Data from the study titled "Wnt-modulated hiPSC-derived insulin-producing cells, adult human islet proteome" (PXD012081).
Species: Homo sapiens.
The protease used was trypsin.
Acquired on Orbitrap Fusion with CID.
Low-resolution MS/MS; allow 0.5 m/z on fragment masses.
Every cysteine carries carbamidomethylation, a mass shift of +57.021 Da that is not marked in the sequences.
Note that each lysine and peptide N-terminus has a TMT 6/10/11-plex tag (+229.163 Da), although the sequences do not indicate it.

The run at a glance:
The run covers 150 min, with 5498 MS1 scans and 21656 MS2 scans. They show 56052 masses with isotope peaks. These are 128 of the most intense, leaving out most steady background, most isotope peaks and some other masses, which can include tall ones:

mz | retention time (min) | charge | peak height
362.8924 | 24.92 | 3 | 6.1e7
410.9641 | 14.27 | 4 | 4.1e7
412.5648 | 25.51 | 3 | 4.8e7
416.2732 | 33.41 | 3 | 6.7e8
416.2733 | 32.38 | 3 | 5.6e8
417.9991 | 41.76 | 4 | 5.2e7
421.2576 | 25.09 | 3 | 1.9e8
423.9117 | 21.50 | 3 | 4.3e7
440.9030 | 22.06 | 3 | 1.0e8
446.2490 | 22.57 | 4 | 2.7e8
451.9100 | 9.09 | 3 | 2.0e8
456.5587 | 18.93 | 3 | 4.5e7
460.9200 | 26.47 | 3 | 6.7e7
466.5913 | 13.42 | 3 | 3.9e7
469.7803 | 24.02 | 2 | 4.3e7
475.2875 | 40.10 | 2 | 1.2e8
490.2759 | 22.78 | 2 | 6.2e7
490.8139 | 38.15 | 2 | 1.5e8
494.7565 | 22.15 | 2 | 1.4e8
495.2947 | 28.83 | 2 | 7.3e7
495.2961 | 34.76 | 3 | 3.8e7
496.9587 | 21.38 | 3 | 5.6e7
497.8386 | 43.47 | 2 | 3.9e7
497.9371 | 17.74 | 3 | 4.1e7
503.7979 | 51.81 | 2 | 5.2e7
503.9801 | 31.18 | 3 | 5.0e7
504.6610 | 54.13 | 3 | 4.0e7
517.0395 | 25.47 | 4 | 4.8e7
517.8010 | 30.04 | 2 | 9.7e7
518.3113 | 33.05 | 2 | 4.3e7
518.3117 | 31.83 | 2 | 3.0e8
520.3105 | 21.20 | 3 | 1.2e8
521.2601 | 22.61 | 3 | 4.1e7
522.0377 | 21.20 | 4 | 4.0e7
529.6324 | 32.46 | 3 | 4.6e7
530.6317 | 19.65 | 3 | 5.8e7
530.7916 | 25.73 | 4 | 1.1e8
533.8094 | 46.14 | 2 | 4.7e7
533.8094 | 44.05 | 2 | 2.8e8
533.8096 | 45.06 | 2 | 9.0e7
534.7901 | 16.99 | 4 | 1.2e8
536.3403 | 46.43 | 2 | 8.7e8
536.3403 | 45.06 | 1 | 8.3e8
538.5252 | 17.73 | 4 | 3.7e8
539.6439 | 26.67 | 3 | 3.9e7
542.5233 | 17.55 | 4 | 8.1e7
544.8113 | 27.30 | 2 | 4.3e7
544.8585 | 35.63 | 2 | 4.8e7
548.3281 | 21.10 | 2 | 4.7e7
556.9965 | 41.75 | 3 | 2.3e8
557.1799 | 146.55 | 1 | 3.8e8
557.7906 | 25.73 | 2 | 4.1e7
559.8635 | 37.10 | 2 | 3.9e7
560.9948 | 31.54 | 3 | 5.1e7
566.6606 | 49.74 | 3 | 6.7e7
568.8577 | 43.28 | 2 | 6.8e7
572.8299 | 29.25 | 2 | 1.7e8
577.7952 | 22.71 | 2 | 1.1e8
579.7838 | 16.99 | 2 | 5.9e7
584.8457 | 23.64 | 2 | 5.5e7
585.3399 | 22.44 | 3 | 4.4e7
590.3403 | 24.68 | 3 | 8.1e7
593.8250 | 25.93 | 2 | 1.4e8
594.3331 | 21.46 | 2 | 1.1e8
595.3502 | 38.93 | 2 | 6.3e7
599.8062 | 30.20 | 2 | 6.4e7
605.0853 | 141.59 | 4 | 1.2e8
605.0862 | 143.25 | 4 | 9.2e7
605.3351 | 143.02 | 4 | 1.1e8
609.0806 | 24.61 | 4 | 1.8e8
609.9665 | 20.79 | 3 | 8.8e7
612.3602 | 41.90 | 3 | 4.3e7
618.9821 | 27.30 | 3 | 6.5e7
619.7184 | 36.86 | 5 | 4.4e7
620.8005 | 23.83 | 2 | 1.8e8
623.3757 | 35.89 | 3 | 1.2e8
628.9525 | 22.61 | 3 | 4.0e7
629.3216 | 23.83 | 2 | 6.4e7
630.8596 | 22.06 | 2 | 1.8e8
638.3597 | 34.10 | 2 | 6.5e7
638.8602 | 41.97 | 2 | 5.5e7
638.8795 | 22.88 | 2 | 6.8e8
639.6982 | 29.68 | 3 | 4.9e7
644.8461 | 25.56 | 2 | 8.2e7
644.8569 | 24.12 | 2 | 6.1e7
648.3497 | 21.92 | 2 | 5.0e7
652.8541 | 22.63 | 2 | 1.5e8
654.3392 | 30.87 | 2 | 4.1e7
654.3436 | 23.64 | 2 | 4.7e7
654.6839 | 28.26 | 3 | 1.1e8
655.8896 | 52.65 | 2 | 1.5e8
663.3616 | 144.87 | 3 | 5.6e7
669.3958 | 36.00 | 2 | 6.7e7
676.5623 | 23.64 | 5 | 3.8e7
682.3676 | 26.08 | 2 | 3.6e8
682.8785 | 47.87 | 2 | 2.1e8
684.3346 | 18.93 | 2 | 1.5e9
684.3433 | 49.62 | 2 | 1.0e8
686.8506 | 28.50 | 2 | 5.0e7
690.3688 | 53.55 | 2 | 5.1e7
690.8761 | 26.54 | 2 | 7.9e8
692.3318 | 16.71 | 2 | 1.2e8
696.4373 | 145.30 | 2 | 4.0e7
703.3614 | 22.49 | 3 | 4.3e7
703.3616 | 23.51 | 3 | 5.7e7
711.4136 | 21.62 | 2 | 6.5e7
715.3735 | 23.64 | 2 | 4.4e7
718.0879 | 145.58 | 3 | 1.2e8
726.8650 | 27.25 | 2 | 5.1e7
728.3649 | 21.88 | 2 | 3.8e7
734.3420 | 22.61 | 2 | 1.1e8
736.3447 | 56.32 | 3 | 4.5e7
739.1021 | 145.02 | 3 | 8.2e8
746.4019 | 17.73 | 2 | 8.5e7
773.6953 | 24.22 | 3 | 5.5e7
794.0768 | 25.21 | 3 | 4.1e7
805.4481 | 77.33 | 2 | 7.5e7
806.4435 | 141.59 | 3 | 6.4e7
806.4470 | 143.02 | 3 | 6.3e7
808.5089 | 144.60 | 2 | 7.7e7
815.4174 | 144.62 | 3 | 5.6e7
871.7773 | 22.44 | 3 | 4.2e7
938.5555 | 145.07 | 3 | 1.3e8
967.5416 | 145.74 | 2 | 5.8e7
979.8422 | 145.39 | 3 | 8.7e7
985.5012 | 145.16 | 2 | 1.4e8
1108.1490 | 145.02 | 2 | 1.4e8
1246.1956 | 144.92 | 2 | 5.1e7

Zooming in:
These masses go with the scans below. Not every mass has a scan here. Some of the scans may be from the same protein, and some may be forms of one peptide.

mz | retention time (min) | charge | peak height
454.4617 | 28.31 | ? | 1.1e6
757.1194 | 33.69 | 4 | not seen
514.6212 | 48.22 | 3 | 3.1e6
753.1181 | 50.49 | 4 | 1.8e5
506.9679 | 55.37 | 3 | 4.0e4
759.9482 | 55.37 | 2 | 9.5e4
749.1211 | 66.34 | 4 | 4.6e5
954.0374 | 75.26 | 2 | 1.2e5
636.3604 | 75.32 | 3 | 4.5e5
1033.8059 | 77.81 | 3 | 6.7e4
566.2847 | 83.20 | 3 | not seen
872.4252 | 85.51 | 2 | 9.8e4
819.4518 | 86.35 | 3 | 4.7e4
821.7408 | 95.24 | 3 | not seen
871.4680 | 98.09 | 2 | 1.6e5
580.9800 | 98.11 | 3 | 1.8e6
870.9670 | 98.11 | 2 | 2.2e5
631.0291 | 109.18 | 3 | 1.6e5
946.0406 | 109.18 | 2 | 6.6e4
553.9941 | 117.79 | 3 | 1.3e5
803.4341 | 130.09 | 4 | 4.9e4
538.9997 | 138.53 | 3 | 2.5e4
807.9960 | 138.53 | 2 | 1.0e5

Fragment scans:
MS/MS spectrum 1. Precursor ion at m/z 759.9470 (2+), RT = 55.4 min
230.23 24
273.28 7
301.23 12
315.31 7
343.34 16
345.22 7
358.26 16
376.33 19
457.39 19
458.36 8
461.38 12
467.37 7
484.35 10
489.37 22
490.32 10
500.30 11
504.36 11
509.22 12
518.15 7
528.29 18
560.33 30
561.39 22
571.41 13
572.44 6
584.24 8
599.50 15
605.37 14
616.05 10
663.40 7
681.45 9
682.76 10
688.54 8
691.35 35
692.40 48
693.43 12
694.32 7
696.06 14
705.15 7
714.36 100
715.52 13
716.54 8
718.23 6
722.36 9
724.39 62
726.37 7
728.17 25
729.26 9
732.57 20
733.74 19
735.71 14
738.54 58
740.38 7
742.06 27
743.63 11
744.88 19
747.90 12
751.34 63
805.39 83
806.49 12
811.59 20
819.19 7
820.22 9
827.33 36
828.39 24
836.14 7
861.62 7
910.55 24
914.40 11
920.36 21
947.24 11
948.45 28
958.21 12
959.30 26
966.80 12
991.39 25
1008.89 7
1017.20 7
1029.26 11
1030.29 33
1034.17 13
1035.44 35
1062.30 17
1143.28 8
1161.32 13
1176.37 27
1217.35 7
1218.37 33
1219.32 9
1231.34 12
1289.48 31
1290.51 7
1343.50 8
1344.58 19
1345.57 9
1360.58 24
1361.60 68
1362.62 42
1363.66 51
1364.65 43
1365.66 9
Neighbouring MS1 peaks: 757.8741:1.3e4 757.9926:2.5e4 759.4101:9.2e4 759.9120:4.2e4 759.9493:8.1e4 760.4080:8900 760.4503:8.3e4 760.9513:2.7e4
Likeliest peptide: LNAADLSTQK
Certainty: 99%
Assignments: a1 315.31, b1 343.34, y1 376.33, b2 457.39, b2 13C 458.36, a3 500.30, y2 504.36, b3 528.29, a4 571.41, b4 599.50, y3 605.37, y4 692.40, y4 13C 693.43, b5 714.36, b5 13C 715.52, y5 805.39, y5 13C 806.49, b6 827.33, b6 13C 828.39, b7 914.40, y6 920.36, y7 991.39, y8 1062.30, y9 1176.37

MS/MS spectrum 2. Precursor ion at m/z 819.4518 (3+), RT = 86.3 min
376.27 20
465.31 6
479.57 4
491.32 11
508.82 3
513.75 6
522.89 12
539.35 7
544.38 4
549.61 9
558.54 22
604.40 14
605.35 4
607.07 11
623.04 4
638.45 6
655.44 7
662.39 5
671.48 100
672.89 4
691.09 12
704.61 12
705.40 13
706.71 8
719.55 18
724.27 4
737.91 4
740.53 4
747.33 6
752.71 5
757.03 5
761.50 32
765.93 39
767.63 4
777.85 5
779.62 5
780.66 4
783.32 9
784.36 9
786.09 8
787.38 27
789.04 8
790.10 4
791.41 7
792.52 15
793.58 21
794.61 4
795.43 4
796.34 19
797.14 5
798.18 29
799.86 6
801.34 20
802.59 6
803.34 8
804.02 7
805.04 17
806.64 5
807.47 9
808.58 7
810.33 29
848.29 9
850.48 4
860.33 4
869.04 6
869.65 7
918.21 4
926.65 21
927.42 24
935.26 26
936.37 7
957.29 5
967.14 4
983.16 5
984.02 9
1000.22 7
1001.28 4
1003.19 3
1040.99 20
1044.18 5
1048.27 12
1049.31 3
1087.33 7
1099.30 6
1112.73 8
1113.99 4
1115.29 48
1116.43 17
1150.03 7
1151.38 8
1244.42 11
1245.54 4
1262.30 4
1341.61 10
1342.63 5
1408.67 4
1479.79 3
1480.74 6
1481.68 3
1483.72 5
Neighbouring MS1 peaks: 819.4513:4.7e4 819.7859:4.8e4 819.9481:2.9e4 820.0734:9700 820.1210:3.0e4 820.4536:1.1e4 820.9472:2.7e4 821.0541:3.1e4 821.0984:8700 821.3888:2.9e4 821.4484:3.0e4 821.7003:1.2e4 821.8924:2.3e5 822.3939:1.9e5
Likeliest peptide: RQSENISAPPVLSEDIDK
Certainty: 99%
Assignments: y1 376.27, y2 491.32, b7++ 522.89, b8++ 558.54, y3 604.40, y3 13C 605.35, b9++ 607.07, y9++ 623.04, b10++ 655.44, y10++ 671.48, y11++ 706.71, y4 719.55, b12++ 761.50, y13-H2O++ 798.18, b13++ 805.04, y5 848.29, b14++ 869.65, b15++ 927.42, y6 935.26, y6 13C 936.37, b16++ 984.02, b17++ 1040.99, b8 1115.29, b8 13C 1116.43, y10 1341.61, y10 13C 1342.63, b11 1408.67

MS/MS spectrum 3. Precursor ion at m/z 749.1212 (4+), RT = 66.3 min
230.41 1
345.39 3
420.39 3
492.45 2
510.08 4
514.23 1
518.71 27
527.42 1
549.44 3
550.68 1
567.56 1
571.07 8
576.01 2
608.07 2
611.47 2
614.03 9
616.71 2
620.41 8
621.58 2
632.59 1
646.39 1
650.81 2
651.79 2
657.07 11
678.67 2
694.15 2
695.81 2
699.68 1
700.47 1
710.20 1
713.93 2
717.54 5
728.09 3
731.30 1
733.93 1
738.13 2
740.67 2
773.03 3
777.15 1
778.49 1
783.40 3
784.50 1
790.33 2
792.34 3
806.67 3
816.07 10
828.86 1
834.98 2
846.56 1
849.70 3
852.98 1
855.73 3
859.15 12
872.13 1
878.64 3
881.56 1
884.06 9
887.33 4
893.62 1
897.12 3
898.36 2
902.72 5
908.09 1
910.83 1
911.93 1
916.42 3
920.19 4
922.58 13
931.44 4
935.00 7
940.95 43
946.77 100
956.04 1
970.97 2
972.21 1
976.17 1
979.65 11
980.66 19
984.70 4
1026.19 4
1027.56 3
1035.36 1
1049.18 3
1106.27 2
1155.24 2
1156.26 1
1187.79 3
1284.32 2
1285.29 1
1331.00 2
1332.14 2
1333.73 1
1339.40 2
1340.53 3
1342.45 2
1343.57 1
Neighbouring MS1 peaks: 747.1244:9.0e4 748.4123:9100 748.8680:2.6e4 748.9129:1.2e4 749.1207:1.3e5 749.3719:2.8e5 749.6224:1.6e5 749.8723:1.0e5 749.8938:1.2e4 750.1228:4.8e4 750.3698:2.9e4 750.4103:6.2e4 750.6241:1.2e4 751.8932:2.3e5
Likeliest peptide: DFQYNEEEMKADKEEMNR
Certainty: 99%
Assignments: b1 345.39, y3 420.39, y6++ 518.71, y4 549.44, y11+++ 614.03, b3 620.41, b3 13C 621.58, y12+++ 657.07, b4 783.40, b4 13C 784.50, b14+++ 816.07, y10++ 855.73, b15+++ 859.15, y17+++ 884.06, y11++ 920.19, b11++ 922.58, b17+++ 940.95, b12++ 979.65, y12++ 984.70, y13++ 1049.18, y14++ 1106.27, y15++ 1187.79

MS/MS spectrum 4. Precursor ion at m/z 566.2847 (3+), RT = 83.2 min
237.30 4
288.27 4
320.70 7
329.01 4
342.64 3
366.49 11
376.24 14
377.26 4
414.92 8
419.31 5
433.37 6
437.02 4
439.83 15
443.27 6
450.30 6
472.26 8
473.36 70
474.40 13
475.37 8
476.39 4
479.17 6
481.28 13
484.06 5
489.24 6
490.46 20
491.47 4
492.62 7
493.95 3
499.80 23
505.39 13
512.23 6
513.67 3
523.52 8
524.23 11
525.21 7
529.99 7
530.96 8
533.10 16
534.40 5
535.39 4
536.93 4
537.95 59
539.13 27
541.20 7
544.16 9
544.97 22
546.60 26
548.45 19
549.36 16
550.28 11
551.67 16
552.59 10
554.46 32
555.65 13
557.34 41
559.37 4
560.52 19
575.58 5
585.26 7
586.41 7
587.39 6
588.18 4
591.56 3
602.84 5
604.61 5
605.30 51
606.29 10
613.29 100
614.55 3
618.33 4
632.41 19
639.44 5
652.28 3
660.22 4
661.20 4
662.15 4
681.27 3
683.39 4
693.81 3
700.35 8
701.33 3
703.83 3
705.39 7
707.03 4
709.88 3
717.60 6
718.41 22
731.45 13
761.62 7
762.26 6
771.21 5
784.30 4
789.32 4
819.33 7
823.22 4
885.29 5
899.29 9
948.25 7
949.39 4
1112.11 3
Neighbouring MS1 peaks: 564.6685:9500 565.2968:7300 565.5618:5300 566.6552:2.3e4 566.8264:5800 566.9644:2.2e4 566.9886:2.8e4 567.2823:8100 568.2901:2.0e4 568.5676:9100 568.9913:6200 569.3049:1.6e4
Likeliest peptide: AGGGCVM[+15.9949]TIGEMLR
Certainty: 99%
Assignments: y2 288.27, b6++ 366.49, y3 419.31, b7++ 439.83, b4 472.26, b8-H2O++ 481.28, b8++ 490.46, b9-H2O++ 537.95, y4 548.45, prec-H2O+++ 560.52, y5 605.30, y5 13C 606.29, y10++ 613.29, b5 632.41, y6 718.41, b6 731.45

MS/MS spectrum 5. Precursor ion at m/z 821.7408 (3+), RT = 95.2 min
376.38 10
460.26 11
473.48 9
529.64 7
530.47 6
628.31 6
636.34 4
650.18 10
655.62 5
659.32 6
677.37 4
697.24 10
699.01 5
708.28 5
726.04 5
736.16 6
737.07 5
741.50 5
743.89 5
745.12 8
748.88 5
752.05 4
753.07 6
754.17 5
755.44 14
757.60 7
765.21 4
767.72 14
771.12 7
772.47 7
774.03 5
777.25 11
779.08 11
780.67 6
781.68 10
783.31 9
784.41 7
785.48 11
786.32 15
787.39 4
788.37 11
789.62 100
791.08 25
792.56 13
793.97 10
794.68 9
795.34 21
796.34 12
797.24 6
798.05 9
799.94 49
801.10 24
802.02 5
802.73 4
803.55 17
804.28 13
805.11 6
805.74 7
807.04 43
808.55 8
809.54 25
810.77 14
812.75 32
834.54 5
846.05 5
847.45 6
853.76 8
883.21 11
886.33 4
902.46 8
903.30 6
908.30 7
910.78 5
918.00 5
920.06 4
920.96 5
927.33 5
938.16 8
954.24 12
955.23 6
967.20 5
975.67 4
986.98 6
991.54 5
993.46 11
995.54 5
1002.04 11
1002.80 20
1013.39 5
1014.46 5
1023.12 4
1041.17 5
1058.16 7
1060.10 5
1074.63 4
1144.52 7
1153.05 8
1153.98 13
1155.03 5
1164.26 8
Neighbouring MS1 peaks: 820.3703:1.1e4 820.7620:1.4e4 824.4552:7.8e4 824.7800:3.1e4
Likeliest peptide: DDERELAPGSPIASVSFGACR
Certainty: 99%
Assignments: b2 460.26, b10++ 650.18, y6 697.24, b12++ 755.44, b13++ 791.08, y16++ 795.34, y8 883.21, y18++ 938.16, y9 954.24, y9 13C 955.23, y19++ 1002.80

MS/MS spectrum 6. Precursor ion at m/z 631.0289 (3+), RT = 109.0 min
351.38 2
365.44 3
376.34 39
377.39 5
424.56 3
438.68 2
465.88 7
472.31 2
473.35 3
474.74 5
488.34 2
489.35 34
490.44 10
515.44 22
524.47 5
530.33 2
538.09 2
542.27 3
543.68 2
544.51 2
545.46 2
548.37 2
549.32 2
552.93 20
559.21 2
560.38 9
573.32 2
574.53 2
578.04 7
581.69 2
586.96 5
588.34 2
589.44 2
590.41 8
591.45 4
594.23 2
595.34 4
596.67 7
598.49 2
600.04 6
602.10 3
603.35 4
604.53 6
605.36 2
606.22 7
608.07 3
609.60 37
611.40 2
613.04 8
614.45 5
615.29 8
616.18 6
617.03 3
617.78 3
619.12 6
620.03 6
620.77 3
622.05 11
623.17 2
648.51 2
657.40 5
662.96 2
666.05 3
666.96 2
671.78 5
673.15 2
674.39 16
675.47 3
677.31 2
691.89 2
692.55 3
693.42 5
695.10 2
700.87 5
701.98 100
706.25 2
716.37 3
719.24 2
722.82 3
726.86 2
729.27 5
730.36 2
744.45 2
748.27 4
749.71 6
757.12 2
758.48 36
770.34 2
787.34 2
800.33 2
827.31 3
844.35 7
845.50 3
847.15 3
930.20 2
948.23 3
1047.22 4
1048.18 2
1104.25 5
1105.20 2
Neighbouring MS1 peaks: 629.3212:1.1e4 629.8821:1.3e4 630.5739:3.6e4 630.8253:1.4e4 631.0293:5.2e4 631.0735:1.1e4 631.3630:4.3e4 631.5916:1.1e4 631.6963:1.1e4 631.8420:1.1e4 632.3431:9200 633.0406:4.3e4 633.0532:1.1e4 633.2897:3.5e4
Likeliest peptide: NSGEVMTVGINAIK
Certainty: 99%
Assignments: y1 376.34, y1 13C 377.39, b3 488.34, y2 489.35, y2 13C 490.44, b8-H2O++ 515.44, b9++ 552.93, y3 560.38, y9++ 588.34, b10++ 609.60, y4 674.39, y4 13C 675.47, b12++ 701.98, b5 716.37, b13++ 758.48

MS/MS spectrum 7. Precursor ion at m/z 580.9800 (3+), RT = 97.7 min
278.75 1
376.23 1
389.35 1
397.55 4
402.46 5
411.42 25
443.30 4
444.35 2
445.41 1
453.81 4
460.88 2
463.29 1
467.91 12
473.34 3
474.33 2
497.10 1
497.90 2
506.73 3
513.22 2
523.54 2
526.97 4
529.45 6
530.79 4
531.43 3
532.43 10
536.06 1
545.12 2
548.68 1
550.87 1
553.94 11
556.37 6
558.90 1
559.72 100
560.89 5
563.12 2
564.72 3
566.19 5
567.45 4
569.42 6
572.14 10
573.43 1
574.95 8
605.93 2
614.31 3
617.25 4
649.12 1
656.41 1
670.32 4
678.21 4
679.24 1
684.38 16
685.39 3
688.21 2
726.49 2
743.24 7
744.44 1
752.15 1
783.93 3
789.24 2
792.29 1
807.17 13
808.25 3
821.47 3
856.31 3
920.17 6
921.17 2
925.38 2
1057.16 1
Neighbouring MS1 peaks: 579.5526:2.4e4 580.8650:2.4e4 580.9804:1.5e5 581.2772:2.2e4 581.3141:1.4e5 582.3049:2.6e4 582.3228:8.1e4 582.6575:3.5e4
Likeliest peptide: NVIQHLEM[+15.9949]ELNR
Certainty: 99%
Assignments: b5++ 411.42, b2 443.30, b2 13C 444.35, b6++ 467.91, y8++ 529.45, y4 531.43, b7++ 532.43, b3 556.37, prec-H2O+++ 574.95, b8++ 605.93, b9++ 670.32, y5 678.21, y5 13C 679.24, b4 684.38, b4 13C 685.39, b11++ 783.93, y6 807.17, y6 13C 808.25, b5 821.47

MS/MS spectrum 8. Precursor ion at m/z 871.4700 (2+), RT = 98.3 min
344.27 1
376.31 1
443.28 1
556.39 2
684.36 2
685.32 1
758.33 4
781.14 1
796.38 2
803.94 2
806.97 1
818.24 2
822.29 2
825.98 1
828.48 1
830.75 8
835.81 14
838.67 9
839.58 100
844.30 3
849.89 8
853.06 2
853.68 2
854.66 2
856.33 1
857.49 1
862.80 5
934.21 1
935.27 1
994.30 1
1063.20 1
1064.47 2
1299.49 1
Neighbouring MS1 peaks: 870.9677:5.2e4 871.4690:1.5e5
Likeliest peptide: NVIQHLEM[+15.9949]ELNR isolated at M+1
Certainty: 75%
Assignments: prec-NH3++ 862.80

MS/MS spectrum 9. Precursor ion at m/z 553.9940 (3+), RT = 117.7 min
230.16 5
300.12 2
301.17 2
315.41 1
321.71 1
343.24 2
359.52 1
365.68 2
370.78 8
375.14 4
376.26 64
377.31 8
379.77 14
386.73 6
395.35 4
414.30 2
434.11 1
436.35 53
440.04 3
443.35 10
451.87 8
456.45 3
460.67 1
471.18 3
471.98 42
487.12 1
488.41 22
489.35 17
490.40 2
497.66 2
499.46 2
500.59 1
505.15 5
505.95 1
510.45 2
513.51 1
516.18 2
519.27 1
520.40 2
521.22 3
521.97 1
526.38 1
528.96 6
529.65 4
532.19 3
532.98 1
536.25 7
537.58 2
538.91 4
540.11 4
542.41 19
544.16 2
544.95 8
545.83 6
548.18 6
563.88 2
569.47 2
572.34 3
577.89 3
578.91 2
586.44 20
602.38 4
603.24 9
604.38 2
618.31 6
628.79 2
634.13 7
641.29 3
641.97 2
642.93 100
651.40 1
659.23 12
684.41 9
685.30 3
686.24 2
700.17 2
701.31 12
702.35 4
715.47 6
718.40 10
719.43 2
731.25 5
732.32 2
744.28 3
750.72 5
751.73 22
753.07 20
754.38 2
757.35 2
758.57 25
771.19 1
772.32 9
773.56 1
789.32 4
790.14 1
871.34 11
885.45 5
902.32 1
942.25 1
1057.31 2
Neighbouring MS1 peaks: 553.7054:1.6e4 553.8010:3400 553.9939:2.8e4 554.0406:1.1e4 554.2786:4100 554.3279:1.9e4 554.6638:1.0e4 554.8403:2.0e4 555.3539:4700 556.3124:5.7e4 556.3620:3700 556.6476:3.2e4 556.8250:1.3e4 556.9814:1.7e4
Likeliest peptide: DLNSVLADNLK
Certainty: 99%
Assignments: y1 376.26, y1 13C 377.31, b5++ 379.77, y5++ 395.35, b6++ 436.35, y6++ 451.87, b7++ 471.98, y8++ 544.95, b3 572.34, b9++ or y3-NH3 586.44, y3 603.24, y3 13C 604.38, b4-H2O 641.29, b10++ 642.93, b4 659.23, y4-NH3 701.31, y4-NH3 13C 702.35, y4 718.40, y4 13C 719.43, b5 758.57, y5-NH3 772.32, y5 789.32, y5 13C 790.14, b6 871.34

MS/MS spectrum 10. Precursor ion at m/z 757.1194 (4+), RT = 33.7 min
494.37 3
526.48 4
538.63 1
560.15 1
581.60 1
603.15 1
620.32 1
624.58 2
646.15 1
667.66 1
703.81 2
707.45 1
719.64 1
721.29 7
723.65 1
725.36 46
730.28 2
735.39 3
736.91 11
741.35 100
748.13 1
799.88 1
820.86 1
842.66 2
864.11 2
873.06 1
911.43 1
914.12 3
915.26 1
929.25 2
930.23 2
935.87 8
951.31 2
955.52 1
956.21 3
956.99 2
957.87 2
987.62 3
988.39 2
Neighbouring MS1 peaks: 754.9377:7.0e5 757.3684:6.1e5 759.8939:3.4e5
Likeliest peptide: DFQYNEEEM[+15.9949]KADKEEM[+15.9949]NR
Certainty: 90%
Assignments: y11++ 935.87

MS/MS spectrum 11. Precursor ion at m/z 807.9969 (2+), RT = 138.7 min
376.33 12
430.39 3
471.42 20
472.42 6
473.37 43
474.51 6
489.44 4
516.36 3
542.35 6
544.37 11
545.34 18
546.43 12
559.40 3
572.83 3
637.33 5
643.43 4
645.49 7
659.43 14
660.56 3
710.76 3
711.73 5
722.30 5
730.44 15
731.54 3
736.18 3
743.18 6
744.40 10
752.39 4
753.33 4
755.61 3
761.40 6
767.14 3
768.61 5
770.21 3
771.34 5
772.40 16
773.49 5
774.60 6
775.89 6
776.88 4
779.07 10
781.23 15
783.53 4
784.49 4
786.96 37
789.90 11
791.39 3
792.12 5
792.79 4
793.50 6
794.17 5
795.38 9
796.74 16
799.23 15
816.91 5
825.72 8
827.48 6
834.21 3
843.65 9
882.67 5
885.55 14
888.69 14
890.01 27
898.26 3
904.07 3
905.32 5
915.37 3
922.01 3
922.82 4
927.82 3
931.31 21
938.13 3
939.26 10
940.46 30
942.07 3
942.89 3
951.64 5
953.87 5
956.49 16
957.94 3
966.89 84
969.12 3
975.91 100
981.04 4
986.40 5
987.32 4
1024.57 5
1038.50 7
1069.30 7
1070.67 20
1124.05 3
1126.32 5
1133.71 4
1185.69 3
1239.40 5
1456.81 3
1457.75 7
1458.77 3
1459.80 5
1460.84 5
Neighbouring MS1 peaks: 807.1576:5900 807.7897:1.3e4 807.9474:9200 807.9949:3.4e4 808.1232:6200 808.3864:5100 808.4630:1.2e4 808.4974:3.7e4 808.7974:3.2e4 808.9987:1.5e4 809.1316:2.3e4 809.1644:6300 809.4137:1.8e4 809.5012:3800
Likeliest peptide: AEDNLLALGLK
Certainty: 99%
Assignments: y1 376.33, b2 430.39, y2-H2O 471.42, y2 489.44, b3 545.34, y4 or b4 659.43, y5 730.44, y5 13C 731.54, a5 744.40, b5 772.40, b5 13C 773.49, prec-H2O++ 799.23, y6 843.65, b6 885.55, b7 956.49, y8 1070.67, y9 1185.69

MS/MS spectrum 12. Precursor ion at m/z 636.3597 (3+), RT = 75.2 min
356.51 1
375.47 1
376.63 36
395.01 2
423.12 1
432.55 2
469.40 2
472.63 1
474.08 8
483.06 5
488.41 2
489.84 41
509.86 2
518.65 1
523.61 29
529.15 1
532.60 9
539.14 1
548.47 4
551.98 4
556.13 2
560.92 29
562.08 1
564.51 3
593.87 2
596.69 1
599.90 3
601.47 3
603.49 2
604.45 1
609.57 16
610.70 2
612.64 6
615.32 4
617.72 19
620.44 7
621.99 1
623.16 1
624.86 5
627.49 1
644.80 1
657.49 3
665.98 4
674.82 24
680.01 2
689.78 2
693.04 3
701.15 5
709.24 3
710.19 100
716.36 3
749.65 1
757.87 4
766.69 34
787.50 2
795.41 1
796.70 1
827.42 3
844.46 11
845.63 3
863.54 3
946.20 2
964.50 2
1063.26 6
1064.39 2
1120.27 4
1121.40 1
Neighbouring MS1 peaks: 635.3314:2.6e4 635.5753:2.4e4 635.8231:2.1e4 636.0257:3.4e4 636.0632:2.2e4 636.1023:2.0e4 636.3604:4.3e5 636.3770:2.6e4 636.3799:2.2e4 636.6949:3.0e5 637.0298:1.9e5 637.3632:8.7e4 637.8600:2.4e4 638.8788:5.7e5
Against scan 6, this peptide measures about 15.99 Da heavier. Shared peaks include scan 6's b3, y1 and y2. Shifted by that mass, divided by the ion's charge: that scan's b12++ to 710.19, b13++ to 766.69.
Likeliest peptide: NSGEVM[+15.9949]TVGINAIK
Certainty: 99%
Assignments: y1 376.63, b7++ 483.06, b3 488.41, y2 489.84, b8++ 532.60, b4 or b10++ 617.72, y4 or b11++ 674.82, b12++ 710.19, b13++ 766.69, b6 863.54

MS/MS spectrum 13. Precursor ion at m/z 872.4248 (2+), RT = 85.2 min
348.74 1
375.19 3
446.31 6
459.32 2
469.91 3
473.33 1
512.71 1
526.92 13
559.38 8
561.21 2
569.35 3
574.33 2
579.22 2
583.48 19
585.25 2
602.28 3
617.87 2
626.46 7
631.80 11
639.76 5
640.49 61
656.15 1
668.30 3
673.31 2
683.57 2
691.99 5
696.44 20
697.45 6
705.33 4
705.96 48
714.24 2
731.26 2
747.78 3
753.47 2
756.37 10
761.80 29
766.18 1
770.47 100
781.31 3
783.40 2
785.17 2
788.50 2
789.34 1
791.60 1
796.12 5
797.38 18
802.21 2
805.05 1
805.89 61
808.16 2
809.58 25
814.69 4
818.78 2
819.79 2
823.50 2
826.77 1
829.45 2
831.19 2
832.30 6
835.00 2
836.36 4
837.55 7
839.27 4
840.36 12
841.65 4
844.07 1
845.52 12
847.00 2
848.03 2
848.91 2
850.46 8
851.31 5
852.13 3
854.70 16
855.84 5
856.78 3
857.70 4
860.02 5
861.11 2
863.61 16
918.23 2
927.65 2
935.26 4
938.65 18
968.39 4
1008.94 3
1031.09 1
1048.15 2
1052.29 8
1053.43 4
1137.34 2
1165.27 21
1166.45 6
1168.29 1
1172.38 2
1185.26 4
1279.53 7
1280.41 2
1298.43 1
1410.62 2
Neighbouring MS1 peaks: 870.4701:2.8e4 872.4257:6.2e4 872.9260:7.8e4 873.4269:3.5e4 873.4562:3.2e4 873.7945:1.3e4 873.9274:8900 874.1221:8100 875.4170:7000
Likeliest peptide: SELHIENLNMEAD
Certainty: 99%
Assignments: b2 446.31, b7++ 526.92, b3 559.38, b8++ 583.48, b9++ 640.49, a4 668.30, b4 696.44, b4 13C 697.45, b10++ 705.96, b11++ 770.47, y7-H2O 788.50, b12++ 805.89, b5 809.58, prec-H2O++ 863.61, b6 938.65, b9 1279.53, b9 13C 1280.41

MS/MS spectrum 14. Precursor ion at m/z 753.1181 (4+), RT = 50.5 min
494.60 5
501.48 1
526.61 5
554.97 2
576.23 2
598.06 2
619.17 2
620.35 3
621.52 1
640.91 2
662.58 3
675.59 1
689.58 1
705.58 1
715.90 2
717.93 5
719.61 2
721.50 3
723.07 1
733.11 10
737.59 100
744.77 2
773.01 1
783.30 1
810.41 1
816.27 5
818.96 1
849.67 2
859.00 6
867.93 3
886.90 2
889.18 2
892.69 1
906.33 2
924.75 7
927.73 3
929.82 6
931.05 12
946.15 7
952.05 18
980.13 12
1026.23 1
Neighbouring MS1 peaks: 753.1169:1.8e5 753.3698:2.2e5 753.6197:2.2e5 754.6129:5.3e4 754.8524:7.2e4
Likeliest peptide: DFQYNEEEMKADKEEM[+15.9949]NR
Certainty: 85%
Assignments: b3 620.35, b3 13C 621.52, b10++ 886.90, b12++ 980.13

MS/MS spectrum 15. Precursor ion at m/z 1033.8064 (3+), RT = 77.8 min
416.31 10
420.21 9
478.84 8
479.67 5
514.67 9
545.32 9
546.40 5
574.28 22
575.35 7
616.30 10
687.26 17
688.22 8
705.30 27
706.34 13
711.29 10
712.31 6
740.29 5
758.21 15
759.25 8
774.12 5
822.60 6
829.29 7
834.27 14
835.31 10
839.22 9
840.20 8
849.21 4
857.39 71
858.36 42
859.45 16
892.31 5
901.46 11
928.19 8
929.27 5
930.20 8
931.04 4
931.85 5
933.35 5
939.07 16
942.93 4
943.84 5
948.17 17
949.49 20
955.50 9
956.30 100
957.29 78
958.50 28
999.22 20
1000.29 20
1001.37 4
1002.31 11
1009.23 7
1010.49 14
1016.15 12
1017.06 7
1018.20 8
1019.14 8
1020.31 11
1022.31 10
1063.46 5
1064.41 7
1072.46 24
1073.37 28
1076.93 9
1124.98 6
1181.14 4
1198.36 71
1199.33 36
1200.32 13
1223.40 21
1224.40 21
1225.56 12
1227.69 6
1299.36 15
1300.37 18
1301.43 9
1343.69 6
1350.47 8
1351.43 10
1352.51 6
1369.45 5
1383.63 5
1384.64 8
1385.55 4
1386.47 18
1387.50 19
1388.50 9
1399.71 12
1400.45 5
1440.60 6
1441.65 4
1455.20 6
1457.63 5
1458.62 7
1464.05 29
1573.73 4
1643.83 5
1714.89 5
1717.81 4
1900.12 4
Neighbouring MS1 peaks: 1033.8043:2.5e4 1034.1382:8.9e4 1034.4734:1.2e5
Likeliest peptide: SPCPSVVAPVCGSDASTYSNECELQR
Certainty: 99%
Assignments: y3 416.31, y4 545.32, b3 574.28, b3 13C 575.35, y5-H2O 687.26, y5-H2O 13C 688.22, y5 705.30, y5 13C 706.34, b5-H2O 740.29, b5 758.21, b5 13C 759.25, a6 829.29, y6 834.27, b6-H2O 839.22, b6 or b15++ 857.39, y16++ 939.07, y7 948.17, b7 956.30, y8-NH3 1018.20, y19-H2O++ 1063.46, y19++ 1072.46, b19++ 1076.93, y9 1198.36, y9 13C 1199.33, b10 1223.40, y10 1299.36, y24++ 1343.69, y11-NH3 1369.45, b11 1383.63, y11 1386.47, y11 13C 1387.50, b12 1440.60, b12 13C 1441.65, y12 1457.63

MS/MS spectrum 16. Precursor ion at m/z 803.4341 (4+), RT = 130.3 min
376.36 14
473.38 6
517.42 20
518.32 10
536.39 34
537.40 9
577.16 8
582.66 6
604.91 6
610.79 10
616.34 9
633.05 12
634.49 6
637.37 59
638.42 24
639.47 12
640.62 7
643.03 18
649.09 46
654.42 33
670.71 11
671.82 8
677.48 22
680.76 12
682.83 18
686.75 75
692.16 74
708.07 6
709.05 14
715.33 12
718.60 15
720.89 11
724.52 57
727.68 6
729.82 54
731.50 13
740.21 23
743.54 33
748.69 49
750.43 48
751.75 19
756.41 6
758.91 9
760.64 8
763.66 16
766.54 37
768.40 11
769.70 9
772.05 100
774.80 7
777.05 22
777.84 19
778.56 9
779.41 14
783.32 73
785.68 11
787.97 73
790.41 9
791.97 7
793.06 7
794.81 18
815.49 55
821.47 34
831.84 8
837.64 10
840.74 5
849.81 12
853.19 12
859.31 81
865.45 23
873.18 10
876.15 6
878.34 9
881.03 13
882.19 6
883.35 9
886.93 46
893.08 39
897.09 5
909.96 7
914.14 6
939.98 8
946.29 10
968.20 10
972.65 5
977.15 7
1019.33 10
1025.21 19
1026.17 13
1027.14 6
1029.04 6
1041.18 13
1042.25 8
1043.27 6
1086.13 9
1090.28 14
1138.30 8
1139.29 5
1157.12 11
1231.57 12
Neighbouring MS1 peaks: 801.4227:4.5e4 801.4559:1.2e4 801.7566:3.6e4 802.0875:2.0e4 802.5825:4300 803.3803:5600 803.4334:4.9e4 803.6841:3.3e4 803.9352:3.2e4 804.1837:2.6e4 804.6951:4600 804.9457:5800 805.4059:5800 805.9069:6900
Likeliest peptide: TKTEDMVSQLHTNLLGSM[+15.9949]LTCK
Certainty: 90%
Runners-up: TKTEDM[+15.9949]VSQLHTNLLGSMLTCK - 5%
Assignments, taking the likeliest candidate: y1 376.36, b5++ 517.42, y2 536.39, y2 13C 537.40, y9++ 634.49, y3 637.37, y3 13C 638.42, b13+++ 649.09, b14+++ 686.75, b9++ 740.21, y4 750.43, b18+++ 821.47, b11++ 865.45, b13++ 972.65, b14++ 1029.04

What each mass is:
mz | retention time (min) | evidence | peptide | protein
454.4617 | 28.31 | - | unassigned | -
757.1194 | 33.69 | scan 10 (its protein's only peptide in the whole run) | DFQYNEEEM[+15.9949]KADKEEM[+15.9949]NR | ATP6V1C1 (rests on one peptide)
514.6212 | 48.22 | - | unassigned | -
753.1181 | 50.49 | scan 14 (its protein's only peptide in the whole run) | DFQYNEEEMKADKEEM[+15.9949]NR | ATP6V1C1 (rests on one peptide)
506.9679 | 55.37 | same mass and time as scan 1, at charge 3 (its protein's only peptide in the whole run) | LNAADLSTQK | OLFML2B (rests on one peptide)
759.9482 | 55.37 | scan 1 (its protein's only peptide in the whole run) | LNAADLSTQK | OLFML2B (rests on one peptide)
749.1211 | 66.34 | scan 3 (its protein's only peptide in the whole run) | DFQYNEEEMKADKEEMNR | ATP6V1C1 (rests on one peptide)
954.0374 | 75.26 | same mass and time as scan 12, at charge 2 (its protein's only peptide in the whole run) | NSGEVM[+15.9949]TVGINAIK | SDAD1 (rests on one peptide)
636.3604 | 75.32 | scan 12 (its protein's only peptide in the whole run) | NSGEVM[+15.9949]TVGINAIK | SDAD1 (rests on one peptide)
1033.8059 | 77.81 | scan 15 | SPCPSVVAPVCGSDASTYSNECELQR | AGRN
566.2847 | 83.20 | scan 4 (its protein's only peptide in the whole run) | AGGGCVM[+15.9949]TIGEMLR | PRPF38B (rests on one peptide)
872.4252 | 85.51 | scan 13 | SELHIENLNMEAD | BSG
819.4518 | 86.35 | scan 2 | RQSENISAPPVLSEDIDK | DMXL2
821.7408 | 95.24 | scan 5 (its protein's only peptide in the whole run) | DDERELAPGSPIASVSFGACR | ALKBH2 (rests on one peptide)
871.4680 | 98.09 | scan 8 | NVIQHLEM[+15.9949]ELNR isolated at M+1 (uncertain) | KIF5C, if the peptide is right
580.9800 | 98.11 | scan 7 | NVIQHLEM[+15.9949]ELNR | KIF5C
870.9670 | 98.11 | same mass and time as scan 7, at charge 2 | NVIQHLEM[+15.9949]ELNR | KIF5C
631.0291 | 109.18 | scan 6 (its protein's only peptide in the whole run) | NSGEVMTVGINAIK | SDAD1 (rests on one peptide)
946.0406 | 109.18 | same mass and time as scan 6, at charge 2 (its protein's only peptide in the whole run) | NSGEVMTVGINAIK | SDAD1 (rests on one peptide)
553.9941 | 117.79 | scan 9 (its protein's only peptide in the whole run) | DLNSVLADNLK | CACHD1 (rests on one peptide)
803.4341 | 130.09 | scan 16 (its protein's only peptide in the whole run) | TKTEDMVSQLHTNLLGSM[+15.9949]LTCK (site uncertain) | CBR4 (rests on one peptide)
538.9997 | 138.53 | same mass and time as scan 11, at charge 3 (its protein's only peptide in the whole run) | AEDNLLALGLK | GON4L (or a close relative) (rests on one peptide)
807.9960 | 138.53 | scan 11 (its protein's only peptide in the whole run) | AEDNLLALGLK | GON4L (or a close relative) (rests on one peptide)